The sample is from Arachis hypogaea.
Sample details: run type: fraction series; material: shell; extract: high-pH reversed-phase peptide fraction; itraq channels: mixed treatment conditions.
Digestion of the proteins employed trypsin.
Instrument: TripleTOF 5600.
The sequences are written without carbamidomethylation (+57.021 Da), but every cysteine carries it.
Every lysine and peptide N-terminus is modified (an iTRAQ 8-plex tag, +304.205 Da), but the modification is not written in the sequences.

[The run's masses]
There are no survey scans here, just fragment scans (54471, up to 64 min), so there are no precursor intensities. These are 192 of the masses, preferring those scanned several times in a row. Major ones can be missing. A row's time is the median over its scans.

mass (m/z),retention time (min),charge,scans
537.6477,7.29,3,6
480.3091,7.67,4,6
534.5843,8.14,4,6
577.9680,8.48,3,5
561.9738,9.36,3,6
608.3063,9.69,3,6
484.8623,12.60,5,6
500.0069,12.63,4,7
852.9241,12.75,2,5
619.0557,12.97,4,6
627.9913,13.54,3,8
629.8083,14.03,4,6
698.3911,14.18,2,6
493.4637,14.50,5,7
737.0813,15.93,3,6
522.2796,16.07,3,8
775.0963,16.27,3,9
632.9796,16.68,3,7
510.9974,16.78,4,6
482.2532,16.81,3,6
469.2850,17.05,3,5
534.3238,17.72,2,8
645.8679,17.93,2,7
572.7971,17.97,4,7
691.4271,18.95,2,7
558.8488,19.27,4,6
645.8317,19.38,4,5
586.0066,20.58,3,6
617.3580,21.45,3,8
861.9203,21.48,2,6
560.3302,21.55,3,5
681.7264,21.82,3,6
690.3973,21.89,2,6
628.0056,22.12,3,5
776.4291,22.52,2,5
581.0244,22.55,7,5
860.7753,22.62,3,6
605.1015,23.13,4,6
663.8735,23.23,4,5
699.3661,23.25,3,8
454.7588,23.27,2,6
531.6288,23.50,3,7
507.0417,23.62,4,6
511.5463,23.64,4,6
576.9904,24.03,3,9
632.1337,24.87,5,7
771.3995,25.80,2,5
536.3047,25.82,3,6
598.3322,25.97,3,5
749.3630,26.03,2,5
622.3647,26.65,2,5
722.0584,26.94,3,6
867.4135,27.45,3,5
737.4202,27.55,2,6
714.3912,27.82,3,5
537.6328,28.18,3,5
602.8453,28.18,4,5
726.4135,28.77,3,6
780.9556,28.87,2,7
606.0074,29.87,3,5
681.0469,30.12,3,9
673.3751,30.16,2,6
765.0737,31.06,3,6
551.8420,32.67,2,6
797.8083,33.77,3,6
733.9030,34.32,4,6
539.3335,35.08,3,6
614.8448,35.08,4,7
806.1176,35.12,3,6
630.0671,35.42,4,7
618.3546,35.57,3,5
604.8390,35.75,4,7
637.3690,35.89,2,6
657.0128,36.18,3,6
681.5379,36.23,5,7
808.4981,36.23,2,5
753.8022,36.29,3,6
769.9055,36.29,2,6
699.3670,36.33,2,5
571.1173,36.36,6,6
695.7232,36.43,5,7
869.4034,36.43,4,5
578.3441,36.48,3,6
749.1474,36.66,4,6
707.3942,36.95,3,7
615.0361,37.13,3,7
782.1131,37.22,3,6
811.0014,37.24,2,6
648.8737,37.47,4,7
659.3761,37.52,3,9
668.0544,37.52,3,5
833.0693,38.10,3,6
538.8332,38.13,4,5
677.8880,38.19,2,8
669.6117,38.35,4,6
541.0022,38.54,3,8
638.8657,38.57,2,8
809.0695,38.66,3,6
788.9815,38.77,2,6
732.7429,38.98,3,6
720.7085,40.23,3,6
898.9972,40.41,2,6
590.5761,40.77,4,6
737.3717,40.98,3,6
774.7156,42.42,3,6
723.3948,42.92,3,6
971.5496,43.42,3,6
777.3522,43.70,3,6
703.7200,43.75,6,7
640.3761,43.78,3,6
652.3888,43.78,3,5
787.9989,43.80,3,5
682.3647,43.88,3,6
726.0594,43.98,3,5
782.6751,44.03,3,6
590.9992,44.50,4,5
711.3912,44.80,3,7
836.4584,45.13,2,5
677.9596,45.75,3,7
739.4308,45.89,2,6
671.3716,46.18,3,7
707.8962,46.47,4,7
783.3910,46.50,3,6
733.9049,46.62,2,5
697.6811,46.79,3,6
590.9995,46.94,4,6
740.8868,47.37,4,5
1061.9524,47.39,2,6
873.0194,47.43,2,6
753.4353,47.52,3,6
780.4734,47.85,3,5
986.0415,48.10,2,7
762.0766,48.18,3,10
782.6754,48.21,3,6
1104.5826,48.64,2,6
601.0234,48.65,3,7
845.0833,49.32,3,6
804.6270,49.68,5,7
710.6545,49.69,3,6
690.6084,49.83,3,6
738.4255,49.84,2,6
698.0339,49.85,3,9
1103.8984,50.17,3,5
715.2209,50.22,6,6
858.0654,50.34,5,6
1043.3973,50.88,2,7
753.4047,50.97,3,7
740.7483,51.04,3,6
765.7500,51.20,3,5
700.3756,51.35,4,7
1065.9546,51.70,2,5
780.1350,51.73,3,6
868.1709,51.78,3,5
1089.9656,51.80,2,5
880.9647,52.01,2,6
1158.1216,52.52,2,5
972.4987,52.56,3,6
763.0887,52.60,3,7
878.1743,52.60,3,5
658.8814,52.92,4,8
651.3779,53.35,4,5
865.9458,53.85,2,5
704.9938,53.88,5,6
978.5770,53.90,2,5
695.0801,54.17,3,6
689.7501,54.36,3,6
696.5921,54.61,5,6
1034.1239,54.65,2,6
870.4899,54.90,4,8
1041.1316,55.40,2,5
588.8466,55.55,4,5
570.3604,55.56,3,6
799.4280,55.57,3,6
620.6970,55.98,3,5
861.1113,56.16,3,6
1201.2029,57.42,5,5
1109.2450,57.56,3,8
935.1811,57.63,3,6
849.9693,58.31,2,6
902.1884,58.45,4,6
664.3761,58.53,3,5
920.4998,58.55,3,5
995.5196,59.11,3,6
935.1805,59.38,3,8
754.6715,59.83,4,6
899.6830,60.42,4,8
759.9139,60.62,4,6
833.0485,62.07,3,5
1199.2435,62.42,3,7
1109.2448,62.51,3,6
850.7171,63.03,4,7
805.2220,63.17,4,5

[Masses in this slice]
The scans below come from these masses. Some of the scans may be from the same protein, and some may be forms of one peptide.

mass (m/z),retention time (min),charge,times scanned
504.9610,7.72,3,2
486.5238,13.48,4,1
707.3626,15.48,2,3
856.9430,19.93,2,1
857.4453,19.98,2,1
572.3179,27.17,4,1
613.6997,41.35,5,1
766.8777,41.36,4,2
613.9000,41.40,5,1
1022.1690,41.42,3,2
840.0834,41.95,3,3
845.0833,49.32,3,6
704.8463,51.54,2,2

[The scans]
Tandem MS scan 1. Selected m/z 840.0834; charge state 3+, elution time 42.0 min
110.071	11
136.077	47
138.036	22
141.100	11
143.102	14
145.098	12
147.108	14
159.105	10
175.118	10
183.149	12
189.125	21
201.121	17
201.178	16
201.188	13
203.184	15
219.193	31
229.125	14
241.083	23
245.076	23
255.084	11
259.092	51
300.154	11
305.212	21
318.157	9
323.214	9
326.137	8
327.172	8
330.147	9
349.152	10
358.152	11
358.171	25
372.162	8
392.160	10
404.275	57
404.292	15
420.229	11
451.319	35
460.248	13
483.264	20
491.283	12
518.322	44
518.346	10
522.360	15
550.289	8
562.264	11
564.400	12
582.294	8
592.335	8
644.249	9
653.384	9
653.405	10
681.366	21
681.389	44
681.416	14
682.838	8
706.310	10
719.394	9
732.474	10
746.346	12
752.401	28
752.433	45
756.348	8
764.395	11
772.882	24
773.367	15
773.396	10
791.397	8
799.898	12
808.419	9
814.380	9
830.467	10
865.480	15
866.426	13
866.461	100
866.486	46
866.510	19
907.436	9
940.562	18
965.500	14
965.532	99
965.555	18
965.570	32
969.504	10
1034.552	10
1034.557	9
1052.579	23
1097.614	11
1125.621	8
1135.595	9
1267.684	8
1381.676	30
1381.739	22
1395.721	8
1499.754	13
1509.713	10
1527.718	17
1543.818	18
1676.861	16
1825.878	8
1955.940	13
Peaks accounted for:
189.125,y2
404.275,b1
518.322,b2
681.389,b3
752.433,b4
866.461,b5
965.532,b6
1052.579,b7
1267.684,b9
1381.676,b10
300.154,y3-H2O
1034.557,b7-H2O
1135.595,b8-H2O
1527.718,b11-NH3
1825.878,b14-H2O
1955.940,b15-NH3
653.384,a3
349.152,internal NYA
136.077,immonium Y
305.212,cleaved tag
Peptide matches: {"VNYANVSTNNYALDEVEEVA": 0.99}

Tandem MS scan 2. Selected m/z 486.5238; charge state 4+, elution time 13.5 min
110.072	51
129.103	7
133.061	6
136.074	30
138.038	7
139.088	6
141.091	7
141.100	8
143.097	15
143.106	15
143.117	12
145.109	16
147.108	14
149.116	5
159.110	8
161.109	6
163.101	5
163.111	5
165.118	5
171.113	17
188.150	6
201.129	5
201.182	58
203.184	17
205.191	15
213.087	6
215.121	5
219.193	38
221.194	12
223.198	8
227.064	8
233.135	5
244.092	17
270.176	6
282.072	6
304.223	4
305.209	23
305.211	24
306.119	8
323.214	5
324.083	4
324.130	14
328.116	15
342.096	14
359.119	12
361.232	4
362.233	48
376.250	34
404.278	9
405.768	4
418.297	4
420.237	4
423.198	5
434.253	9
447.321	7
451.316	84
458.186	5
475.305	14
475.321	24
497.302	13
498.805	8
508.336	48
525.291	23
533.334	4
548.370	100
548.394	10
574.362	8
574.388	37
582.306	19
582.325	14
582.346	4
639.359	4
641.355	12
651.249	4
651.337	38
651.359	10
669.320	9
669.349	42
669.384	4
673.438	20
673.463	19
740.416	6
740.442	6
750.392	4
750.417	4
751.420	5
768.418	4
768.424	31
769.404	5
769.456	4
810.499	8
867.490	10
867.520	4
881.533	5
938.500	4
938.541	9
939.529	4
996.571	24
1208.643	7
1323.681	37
Peaks accounted for:
451.316,y1
548.370,y2
362.233,b1
525.291,b2
582.325,b3
669.349,b4
768.418,b5
867.490,b6
651.337,b4-H2O
750.417,b5-H2O
497.302,a2
641.355,a4
359.119,internal DQD
458.186,internal VDQD
136.074,immonium Y
305.211,cleaved tag
Peptide matches: {"GYGSVVAVDQDPK": 0.99}

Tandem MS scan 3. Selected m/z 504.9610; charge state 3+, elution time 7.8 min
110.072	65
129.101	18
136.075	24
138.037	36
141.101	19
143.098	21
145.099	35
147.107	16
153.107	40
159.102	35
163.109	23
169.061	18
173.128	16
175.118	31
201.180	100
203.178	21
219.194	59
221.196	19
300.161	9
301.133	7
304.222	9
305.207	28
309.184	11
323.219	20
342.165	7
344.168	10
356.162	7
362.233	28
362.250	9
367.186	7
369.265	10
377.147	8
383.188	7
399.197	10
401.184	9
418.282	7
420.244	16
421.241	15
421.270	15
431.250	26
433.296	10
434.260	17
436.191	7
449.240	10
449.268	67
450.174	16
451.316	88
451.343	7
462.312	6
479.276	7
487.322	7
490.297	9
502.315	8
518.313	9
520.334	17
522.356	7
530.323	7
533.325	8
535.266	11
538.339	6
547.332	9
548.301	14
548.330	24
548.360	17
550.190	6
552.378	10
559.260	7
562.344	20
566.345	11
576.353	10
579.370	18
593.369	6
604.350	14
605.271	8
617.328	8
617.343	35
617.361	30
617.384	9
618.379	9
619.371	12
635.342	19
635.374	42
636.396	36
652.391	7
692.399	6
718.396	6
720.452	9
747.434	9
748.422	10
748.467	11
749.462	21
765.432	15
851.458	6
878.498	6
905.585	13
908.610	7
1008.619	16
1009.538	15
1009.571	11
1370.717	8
Peaks accounted for:
451.316,y1
579.370,y2
636.396,y3
765.432,y4
362.233,b1
449.268,b2
548.330,b3
635.374,b4
562.344,y2-NH3
619.371,y3-NH3
747.434,y4-H2O
748.422,y4-NH3
431.250,b2-H2O
530.323,b3-H2O
617.361,b4-H2O
421.270,a2
520.334,a3
Peptide matches: {"GSVSLEGQK": 0.90}

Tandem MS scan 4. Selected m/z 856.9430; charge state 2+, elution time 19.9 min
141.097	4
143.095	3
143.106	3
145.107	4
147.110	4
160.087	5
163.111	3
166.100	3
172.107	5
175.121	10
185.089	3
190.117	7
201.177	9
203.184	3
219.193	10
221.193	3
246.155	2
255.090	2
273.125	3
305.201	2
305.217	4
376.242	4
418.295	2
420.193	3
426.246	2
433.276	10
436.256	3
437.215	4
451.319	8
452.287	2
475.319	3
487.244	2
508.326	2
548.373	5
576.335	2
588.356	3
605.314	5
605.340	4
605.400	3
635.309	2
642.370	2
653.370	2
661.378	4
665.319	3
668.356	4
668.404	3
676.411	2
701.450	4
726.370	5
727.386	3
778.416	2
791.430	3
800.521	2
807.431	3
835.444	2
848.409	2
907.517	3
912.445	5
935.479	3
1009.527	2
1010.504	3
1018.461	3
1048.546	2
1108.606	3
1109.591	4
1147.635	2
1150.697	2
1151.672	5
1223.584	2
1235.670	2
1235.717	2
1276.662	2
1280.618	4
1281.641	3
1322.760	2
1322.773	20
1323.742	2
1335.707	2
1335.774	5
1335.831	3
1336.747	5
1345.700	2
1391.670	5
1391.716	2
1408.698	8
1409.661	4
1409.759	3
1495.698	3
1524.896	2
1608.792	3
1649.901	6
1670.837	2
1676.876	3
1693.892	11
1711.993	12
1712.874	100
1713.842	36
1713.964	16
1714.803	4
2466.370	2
Peaks accounted for:
175.121,y1
437.215,y3
665.319,y5
778.416,y6
1223.584,y11
1280.618,y12
433.276,b1
605.314,b3
791.430,b5
935.479,b7
1048.546,b8
1147.635,b9
1276.662,b10
273.125,y2-NH3
420.193,y3-NH3
848.409,y7-NH3
1712.874,precursor
305.217,cleaved tag
Peptide matches: {"QGDVSGSLVEFDR": 0.90}

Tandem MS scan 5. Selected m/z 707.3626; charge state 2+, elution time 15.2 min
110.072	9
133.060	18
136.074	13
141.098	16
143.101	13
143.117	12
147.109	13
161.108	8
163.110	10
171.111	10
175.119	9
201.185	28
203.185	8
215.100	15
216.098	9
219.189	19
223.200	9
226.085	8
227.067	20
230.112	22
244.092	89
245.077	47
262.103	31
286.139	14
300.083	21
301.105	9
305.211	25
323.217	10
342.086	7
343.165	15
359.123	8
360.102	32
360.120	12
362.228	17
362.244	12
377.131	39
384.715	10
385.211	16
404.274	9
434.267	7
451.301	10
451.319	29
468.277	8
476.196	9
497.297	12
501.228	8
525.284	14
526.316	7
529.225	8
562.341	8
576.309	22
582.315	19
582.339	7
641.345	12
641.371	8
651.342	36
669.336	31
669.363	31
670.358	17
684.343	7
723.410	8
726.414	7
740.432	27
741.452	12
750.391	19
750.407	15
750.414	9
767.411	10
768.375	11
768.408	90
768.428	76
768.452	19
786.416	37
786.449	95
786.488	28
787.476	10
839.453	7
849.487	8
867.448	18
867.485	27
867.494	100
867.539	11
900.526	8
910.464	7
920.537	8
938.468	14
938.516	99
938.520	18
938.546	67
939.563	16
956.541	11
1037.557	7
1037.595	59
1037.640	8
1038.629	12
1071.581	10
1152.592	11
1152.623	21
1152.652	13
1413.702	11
Against scan 2, the neutral mass is about 529.36 Da lighter. The peaks in common include that scan's b1, b3, b4, b5 and b6.
Peaks accounted for:
262.103,y2
377.131,y3
476.196,y4
362.228,b1
582.315,b3
669.363,b4
768.428,b5
867.485,b6
938.520,b7
1037.595,b8
1152.623,b9
244.092,y2-H2O
245.077,y2-NH3
359.123,y3-H2O
360.102,y3-NH3
529.225,y5-H2O
651.342,b4-H2O
750.407,b5-H2O
849.487,b6-H2O
497.297,a2
286.139,internal AVD
136.074,immonium Y
305.211,cleaved tag
Peptide matches: {"GYGSVVAVDQD": 0.99}

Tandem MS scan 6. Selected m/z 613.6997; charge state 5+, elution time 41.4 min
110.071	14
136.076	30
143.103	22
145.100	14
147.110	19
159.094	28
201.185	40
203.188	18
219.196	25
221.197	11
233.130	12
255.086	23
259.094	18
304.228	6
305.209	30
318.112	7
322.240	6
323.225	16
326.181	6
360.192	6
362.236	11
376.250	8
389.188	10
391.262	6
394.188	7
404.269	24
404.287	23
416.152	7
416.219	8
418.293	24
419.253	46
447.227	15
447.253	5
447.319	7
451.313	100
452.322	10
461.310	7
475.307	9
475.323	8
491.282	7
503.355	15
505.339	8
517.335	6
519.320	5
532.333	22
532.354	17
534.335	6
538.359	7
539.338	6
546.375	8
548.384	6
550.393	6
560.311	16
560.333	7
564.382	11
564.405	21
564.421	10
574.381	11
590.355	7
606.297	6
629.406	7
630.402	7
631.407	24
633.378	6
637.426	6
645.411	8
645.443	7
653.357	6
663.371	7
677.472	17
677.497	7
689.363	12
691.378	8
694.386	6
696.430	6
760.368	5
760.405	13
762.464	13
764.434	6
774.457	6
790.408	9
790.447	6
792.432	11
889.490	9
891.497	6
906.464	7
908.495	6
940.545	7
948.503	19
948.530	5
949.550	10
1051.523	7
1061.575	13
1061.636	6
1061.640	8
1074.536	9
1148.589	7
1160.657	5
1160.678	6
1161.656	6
Peaks accounted for:
360.192,y3
447.227,y4
560.311,y5
689.363,y6
760.405,y7
1051.523,y9
1148.589,y10
419.253,b1
532.333,b2
663.371,b3
792.432,b4
906.464,b5
1074.536,b7
391.262,a1
136.076,immonium Y
159.094,immonium W
305.209,cleaved tag
Peptide matches: {"NIMENPAWYTQYTPYQAEISQGR": 0.99}

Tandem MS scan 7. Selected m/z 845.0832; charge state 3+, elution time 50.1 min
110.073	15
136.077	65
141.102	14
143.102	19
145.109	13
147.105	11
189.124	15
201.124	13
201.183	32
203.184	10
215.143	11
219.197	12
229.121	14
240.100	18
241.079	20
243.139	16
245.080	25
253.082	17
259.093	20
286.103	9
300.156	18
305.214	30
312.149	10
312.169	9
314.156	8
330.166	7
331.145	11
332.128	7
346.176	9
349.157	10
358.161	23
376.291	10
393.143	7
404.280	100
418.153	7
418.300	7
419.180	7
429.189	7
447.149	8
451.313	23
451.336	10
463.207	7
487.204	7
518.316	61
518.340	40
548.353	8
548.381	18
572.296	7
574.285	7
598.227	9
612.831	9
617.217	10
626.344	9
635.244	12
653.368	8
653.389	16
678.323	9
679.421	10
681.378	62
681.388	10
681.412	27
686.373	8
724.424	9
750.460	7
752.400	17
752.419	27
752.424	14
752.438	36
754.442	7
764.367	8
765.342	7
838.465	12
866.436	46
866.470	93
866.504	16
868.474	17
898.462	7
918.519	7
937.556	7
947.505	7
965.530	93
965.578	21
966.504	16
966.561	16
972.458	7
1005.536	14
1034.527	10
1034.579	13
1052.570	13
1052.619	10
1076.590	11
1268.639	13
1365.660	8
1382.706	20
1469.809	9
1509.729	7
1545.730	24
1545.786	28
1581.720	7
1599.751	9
Peaks accounted for:
189.124,y2
404.280,b1
518.316,b2
681.388,b3
752.424,b4
866.470,b5
965.530,b6
1052.570,b7
1268.639,b9
1382.706,b10
1545.730,b11
300.156,y3-H2O
1365.660,b10-NH3
1599.751,b12-NH3
376.291,a1
653.389,a3
724.424,a4
358.161,internal LDE
393.143,internal N(+0.98)NY
487.204,internal DEIE
136.077,immonium Y
305.214,cleaved tag
Peptide matches: {"VNYANVSTN(+0.98)NYALDEIEEVA": 0.90, "VNYANVSTNN(+0.98)YALDEIEEVA": 0.05}
Localization is not certain.

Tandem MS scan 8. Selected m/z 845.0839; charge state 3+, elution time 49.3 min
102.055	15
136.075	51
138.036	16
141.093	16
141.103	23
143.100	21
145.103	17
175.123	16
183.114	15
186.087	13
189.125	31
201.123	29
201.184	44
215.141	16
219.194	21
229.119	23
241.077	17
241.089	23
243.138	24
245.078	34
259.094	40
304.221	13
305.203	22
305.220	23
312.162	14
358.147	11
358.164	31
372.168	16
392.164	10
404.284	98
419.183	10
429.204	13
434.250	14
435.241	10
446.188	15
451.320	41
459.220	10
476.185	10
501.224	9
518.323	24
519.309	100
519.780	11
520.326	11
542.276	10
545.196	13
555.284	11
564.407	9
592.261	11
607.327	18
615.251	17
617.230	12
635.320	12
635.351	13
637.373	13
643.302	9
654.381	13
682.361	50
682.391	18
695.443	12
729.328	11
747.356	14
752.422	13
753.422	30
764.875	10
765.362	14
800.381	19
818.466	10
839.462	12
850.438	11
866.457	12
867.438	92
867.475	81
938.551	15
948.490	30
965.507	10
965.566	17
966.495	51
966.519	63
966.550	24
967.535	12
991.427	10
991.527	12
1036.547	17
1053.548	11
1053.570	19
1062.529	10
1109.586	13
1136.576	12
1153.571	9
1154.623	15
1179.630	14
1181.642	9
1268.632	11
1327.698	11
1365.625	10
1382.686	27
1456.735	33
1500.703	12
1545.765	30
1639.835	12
The same precursor as scan 7. A modification may sit on another residue here, which would move the fragments between the two sites. Shared peaks include that scan's b1, b9, b10 and y2.
Peaks accounted for:
189.125,y2
404.284,b1
519.309,b2
682.361,b3
753.422,b4
867.438,b5
966.519,b6
1053.548,b7
1268.632,b9
1382.686,b10
1545.765,b11
429.204,y4-H2O
542.276,y5-H2O
850.438,b5-NH3
1136.576,b8-H2O
654.381,a3
839.462,a5
358.164,internal LDE
102.055,immonium E
136.075,immonium Y
Peptide matches: {"VN(+0.98)YANVSTNNYALDEIEEVA": 0.95}

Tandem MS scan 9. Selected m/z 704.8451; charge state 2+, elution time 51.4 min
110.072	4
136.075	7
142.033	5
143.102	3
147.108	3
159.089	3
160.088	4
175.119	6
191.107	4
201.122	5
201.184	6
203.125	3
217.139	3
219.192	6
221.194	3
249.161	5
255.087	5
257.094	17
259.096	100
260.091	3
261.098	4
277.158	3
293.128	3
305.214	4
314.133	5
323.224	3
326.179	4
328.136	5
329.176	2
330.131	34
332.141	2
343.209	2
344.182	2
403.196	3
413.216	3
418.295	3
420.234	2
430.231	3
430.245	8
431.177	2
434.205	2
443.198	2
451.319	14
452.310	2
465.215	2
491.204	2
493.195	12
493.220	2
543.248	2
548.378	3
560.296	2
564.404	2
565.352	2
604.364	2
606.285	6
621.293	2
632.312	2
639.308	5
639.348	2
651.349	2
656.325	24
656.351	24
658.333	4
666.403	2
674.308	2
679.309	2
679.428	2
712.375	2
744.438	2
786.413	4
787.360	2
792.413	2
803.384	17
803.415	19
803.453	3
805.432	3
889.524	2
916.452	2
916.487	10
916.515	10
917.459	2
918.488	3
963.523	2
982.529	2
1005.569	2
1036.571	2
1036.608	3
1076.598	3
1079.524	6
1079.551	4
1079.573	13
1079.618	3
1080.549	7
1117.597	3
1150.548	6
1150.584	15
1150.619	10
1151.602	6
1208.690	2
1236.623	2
Peaks accounted for: none made
Peptide matches: unassigned

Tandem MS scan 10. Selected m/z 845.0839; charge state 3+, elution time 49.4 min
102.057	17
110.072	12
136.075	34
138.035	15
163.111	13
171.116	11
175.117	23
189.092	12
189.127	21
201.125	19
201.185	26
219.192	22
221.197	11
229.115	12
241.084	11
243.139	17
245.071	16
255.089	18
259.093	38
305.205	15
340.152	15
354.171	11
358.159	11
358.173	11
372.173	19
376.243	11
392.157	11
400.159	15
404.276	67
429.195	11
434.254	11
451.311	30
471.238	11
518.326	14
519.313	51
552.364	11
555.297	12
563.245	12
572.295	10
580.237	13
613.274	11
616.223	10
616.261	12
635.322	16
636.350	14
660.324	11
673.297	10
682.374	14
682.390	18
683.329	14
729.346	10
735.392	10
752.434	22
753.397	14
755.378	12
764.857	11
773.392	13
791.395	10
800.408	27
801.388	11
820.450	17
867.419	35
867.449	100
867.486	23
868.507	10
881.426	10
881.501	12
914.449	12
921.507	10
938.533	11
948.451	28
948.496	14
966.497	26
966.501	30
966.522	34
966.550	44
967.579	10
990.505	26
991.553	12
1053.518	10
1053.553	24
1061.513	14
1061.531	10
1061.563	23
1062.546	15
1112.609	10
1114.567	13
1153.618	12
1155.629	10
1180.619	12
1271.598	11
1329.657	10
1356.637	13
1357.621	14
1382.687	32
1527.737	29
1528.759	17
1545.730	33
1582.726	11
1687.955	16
The same precursor as scan 8 and at about the same time. Shared peaks include that scan's b1, b2, b3, b5, b6, b7, b10 and y2.
Peaks accounted for:
189.127,y2
404.276,b1
519.313,b2
682.374,b3
753.397,b4
867.449,b5
966.522,b6
1053.553,b7
1382.687,b10
1545.730,b11
429.195,y4-H2O
735.392,b4-H2O
948.496,b6-H2O
1527.737,b11-H2O
340.152,internal LDE-H2O
358.159,internal LDE
392.157,internal NNY
102.057,immonium E
136.075,immonium Y
Peptide matches: {"VN(+0.98)YANVSTNNYALDEIEEVA": 0.95}

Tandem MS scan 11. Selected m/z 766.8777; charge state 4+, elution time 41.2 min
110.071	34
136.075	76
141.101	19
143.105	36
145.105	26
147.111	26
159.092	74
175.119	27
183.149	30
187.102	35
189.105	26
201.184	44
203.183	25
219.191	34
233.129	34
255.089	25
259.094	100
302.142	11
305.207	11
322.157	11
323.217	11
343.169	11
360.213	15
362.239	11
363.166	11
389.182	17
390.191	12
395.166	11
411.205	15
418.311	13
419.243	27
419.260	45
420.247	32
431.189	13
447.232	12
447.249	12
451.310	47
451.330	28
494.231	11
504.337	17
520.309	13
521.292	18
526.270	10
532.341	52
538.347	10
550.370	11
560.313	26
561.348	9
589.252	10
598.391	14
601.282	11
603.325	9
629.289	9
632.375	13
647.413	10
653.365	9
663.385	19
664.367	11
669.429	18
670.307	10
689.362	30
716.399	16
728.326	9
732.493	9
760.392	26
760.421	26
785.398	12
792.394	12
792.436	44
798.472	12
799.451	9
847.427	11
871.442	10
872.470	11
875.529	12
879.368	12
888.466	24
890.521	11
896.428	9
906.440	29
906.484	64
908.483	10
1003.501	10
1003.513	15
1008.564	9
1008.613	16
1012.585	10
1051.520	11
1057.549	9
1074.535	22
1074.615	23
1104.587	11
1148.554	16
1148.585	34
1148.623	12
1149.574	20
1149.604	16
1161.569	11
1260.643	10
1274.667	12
Same neutral mass as scan 6, at another charge and at about the same time. Shared peaks include that scan's b5, b7, y4, y5, y6, y7, y9 and y10.
Peaks accounted for:
175.119,y1
447.232,y4
560.313,y5
689.362,y6
760.392,y7
888.466,y8
1051.520,y9
526.270,y9 2+
1148.585,y10
601.282,y20 4+
419.260,b1
532.341,b2
663.385,b3
792.436,b4
906.484,b5
1003.513,b6
1074.535,b7
1260.643,b8
343.169,y3-NH3
871.442,y8-NH3
1057.549,b7-NH3
504.337,a2
363.166,internal YQA
389.182,internal PYQ
494.231,internal TQYT
136.075,immonium Y
159.092,immonium W
Peptide matches: {"NIMENPAWYTQYTPYQAEISQGR": 0.99}

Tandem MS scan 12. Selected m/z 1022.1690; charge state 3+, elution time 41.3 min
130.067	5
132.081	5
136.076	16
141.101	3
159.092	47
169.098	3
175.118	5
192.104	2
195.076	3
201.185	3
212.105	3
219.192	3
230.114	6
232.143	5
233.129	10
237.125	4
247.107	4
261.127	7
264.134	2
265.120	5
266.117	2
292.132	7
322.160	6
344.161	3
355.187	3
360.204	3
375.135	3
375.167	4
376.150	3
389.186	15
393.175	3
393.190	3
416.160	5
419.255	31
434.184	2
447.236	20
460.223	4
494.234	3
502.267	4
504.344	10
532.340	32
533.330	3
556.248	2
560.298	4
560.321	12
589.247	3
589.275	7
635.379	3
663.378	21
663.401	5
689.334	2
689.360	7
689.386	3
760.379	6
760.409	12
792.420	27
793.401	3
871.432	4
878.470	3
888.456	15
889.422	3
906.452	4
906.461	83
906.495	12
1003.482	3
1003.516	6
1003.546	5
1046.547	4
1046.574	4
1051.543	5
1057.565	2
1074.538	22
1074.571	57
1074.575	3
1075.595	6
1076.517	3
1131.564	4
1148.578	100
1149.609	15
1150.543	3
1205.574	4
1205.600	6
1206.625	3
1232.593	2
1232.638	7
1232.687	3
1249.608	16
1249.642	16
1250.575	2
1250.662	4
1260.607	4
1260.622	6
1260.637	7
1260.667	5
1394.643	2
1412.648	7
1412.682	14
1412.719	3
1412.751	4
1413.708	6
Same neutral mass as scan 11, at another charge and at about the same time. Shared peaks include that scan's b8, y1, y4, y5, y6, y7, y8 and y10.
Peaks accounted for:
175.118,y1
232.143,y2
360.204,y3
447.236,y4
560.321,y5
689.360,y6
760.409,y7
888.456,y8
1148.578,y10
1249.608,y11
1412.682,y12
419.255,b1
532.340,b2
663.378,b3
792.420,b4
906.461,b5
1003.516,b6
1074.571,b7
1260.637,b8
871.432,y8-NH3
1131.564,y10-NH3
1232.593,y11-NH3
1394.643,y12-H2O
889.422,b5-NH3
504.344,a2
635.379,a3
878.470,a5
1232.638,a8
141.101,internal PA-CO
169.098,internal PA
212.105,internal NP
230.114,internal TQ
237.125,internal YT-CO
247.107,internal YT-H2O
264.134,internal QY-CO
265.120,internal YT
292.132,internal QY
375.135,internal MEN
375.167,internal YTQ-H2O
393.175,internal YTQ
460.223,internal PYQA
136.076,immonium Y
159.092,immonium W
Peptide matches: {"NIMENPAWYTQYTPYQAEISQGR": 0.99}

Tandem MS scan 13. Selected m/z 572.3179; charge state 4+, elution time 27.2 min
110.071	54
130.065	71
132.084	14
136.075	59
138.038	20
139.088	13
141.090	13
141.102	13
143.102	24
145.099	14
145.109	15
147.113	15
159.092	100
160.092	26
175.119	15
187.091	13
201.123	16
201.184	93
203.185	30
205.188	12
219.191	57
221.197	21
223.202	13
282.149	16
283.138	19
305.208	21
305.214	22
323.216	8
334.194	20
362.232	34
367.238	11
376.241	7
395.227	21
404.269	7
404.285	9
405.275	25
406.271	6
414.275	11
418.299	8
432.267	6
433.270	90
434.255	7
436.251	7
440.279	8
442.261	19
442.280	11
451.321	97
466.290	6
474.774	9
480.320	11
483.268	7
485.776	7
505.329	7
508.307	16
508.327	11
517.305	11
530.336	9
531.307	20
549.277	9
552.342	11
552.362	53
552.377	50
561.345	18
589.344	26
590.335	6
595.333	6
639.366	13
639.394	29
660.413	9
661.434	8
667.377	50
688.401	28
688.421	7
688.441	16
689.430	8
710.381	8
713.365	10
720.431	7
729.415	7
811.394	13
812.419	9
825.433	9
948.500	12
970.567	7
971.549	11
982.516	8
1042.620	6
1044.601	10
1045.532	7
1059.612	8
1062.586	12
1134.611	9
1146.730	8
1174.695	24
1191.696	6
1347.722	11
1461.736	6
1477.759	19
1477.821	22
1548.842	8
Peaks accounted for:
451.321,y1
552.362,y2
362.232,b1
433.270,b2
667.377,b4
334.194,b4 2+
531.307,b8 2+
1174.695,b9
1477.759,b12
1548.842,b13
720.431,y3-H2O
405.275,a2
395.227,internal PPSL
110.071,immonium H
159.092,immonium W
305.214,cleaved tag
Peptide matches: {"GAPHPPSLLMGDAWTK": 0.99}

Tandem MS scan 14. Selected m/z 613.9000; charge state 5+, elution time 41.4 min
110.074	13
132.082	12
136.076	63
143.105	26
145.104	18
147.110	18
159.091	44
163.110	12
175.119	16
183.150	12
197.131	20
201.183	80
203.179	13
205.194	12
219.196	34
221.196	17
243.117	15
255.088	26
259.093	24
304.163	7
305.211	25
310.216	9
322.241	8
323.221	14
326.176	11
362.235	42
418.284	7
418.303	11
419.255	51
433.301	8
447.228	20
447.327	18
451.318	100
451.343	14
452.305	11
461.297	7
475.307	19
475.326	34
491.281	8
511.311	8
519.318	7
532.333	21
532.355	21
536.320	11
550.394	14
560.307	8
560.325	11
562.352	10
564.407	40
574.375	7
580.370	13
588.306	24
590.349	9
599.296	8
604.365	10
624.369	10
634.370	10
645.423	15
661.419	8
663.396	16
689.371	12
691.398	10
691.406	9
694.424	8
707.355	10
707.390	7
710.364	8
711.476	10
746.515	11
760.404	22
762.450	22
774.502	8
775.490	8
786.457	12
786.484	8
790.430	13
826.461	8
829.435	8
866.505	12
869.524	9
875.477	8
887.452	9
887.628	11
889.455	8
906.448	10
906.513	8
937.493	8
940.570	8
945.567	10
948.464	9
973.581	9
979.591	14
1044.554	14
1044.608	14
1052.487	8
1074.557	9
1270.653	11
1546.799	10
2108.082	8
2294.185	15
Peaks accounted for:
175.119,y1
447.228,y4
560.307,y5
689.371,y6
760.404,y7
889.455,y8
1052.487,y9
419.255,b1
532.333,b2
906.448,b5
1074.557,b7
136.076,immonium Y
159.091,immonium W
305.211,cleaved tag
Peptide matches: {"NIMENPAWYTQYTPYQ(+0.98)AEISQGR": 0.40, "NIMENPAWYTQYTPYQAEISQGR at M+1": 0.25, "NIMENPAWYTQ(+0.98)YTPYQAEISQGR": 0.05}
Either deamidation, or the instrument picked a heavier isotope.

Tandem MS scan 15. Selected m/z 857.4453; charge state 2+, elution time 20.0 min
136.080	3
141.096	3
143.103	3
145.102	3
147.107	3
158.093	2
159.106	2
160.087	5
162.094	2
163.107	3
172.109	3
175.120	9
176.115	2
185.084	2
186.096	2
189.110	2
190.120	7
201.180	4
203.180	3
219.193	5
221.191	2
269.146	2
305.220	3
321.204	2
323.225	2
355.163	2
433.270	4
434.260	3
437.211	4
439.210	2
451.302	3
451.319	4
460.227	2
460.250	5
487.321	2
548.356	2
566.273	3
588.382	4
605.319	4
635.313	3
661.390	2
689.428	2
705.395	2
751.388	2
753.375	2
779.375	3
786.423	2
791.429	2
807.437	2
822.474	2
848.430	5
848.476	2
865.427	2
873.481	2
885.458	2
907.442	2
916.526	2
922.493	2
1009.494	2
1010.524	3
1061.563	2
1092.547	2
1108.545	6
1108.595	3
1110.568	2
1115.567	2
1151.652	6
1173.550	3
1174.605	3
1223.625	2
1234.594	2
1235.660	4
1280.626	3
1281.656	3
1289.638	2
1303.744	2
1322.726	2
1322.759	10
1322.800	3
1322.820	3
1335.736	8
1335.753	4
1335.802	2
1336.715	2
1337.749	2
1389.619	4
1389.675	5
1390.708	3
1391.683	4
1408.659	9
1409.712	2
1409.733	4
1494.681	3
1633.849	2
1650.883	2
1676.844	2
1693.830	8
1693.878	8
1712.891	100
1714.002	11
Peaks accounted for:
175.120,y1
437.211,y3
865.427,y7
1009.494,y9
1108.545,y10
1280.626,y12
433.270,b1
605.319,b3
791.429,b5
848.430,b6
158.093,y1-NH3
Peptide matches: {"QGDVSGSLVEFDR at M+1": 0.65}

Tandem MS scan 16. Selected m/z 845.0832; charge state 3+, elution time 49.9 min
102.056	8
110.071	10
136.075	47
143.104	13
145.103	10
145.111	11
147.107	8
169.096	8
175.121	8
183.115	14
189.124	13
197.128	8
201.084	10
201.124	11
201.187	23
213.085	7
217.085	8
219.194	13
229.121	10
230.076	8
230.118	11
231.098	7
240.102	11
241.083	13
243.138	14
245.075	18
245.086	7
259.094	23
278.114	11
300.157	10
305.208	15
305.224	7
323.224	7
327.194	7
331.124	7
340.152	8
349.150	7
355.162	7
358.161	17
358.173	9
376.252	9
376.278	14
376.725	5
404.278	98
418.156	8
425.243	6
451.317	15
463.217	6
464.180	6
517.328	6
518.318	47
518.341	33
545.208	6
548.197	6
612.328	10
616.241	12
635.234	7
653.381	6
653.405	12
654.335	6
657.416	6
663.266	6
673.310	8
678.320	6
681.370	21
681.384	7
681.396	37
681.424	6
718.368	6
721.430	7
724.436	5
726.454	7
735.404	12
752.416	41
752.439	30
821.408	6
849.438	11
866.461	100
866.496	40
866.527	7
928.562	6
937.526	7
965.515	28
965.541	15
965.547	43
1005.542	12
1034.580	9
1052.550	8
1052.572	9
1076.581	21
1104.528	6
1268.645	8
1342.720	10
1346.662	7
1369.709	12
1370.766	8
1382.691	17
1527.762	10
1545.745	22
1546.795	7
The same precursor as scan 7 and at about the same time. Shared peaks include scan 7's b4, b5, b6, b7, b9, b10, b11 and y2.
Peaks accounted for:
189.124,y2
404.278,b1
518.318,b2
681.384,b3
752.416,b4
866.461,b5
965.541,b6
1052.572,b7
1268.645,b9
1382.691,b10
1545.745,b11
300.157,y3-H2O
735.404,b4-NH3
849.438,b5-NH3
1527.762,b11-H2O
653.381,a3
331.124,internal TN(+0.98)N
340.152,internal LDE-H2O
349.150,internal NYA
358.161,internal LDE
418.156,internal STN(+0.98)N
463.217,internal YALD
102.056,immonium E
136.075,immonium Y
Peptide matches: {"VNYANVSTN(+0.98)NYALDEIEEVA": 0.85, "VNYANVSTNN(+0.98)YALDEIEEVA": 0.15}
Localization is not certain.

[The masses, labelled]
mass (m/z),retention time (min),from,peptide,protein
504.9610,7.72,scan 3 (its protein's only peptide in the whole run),GSVSLEGQK,N-acetyltransferase domain-containing protein (A0A444YX01) (rests on one peptide)
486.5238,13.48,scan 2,GYGSVVAVDQDPK,Photosystem I reaction center subunit IV A (A0A445EE04)
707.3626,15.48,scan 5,GYGSVVAVDQD,Photosystem I reaction center subunit IV A (A0A445EE04)
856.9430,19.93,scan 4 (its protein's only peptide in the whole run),QGDVSGSLVEFDR,Uncharacterized protein (A0A444XKE8) (rests on one peptide)
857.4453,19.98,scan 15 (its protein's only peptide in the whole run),QGDVSGSLVEFDR at M+1 (uncertain),"Uncharacterized protein (A0A444XKE8), if the peptide is right (rests on one peptide)"
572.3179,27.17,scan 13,GAPHPPSLLMGDAWTK,Glycine cleavage system P protein (A0A444YVR3)
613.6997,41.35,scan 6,NIMENPAWYTQYTPYQAEISQGR,Glycine cleavage system P protein (A0A444YVR3)
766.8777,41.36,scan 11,NIMENPAWYTQYTPYQAEISQGR,Glycine cleavage system P protein (A0A444YVR3)
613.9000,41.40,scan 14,NIMENPAWYTQYTPYQ(+0.98)AEISQGR (only a guess),"Glycine cleavage system P protein (A0A444YVR3), if the peptide is right"
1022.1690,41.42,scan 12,NIMENPAWYTQYTPYQAEISQGR,Glycine cleavage system P protein (A0A444YVR3)
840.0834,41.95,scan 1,VNYANVSTNNYALDEVEEVA,a variant or close relative of Photosystem I reaction center subunit IV A (A0A445EE04)
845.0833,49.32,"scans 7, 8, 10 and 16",VN(+0.98)YANVSTNNYALDEIEEVA,Photosystem I reaction center subunit IV A (A0A445EE04)
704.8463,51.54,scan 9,unassigned,-

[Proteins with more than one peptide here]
- Scans 1, 2, 5, 7, 8, 10 and 16: 4 peptides of Photosystem I reaction center subunit IV A (Ahy_A02g008241, A0A445EE04) or of its close relatives.
- Scans 6, 11, 12 and 13: 2 peptides of Glycine cleavage system P protein (Ahy_B06g085827, A0A444YVR3). These scans cover residues 171-193 and 972-987 of its 1041 residues. Scan 14 may belong here too.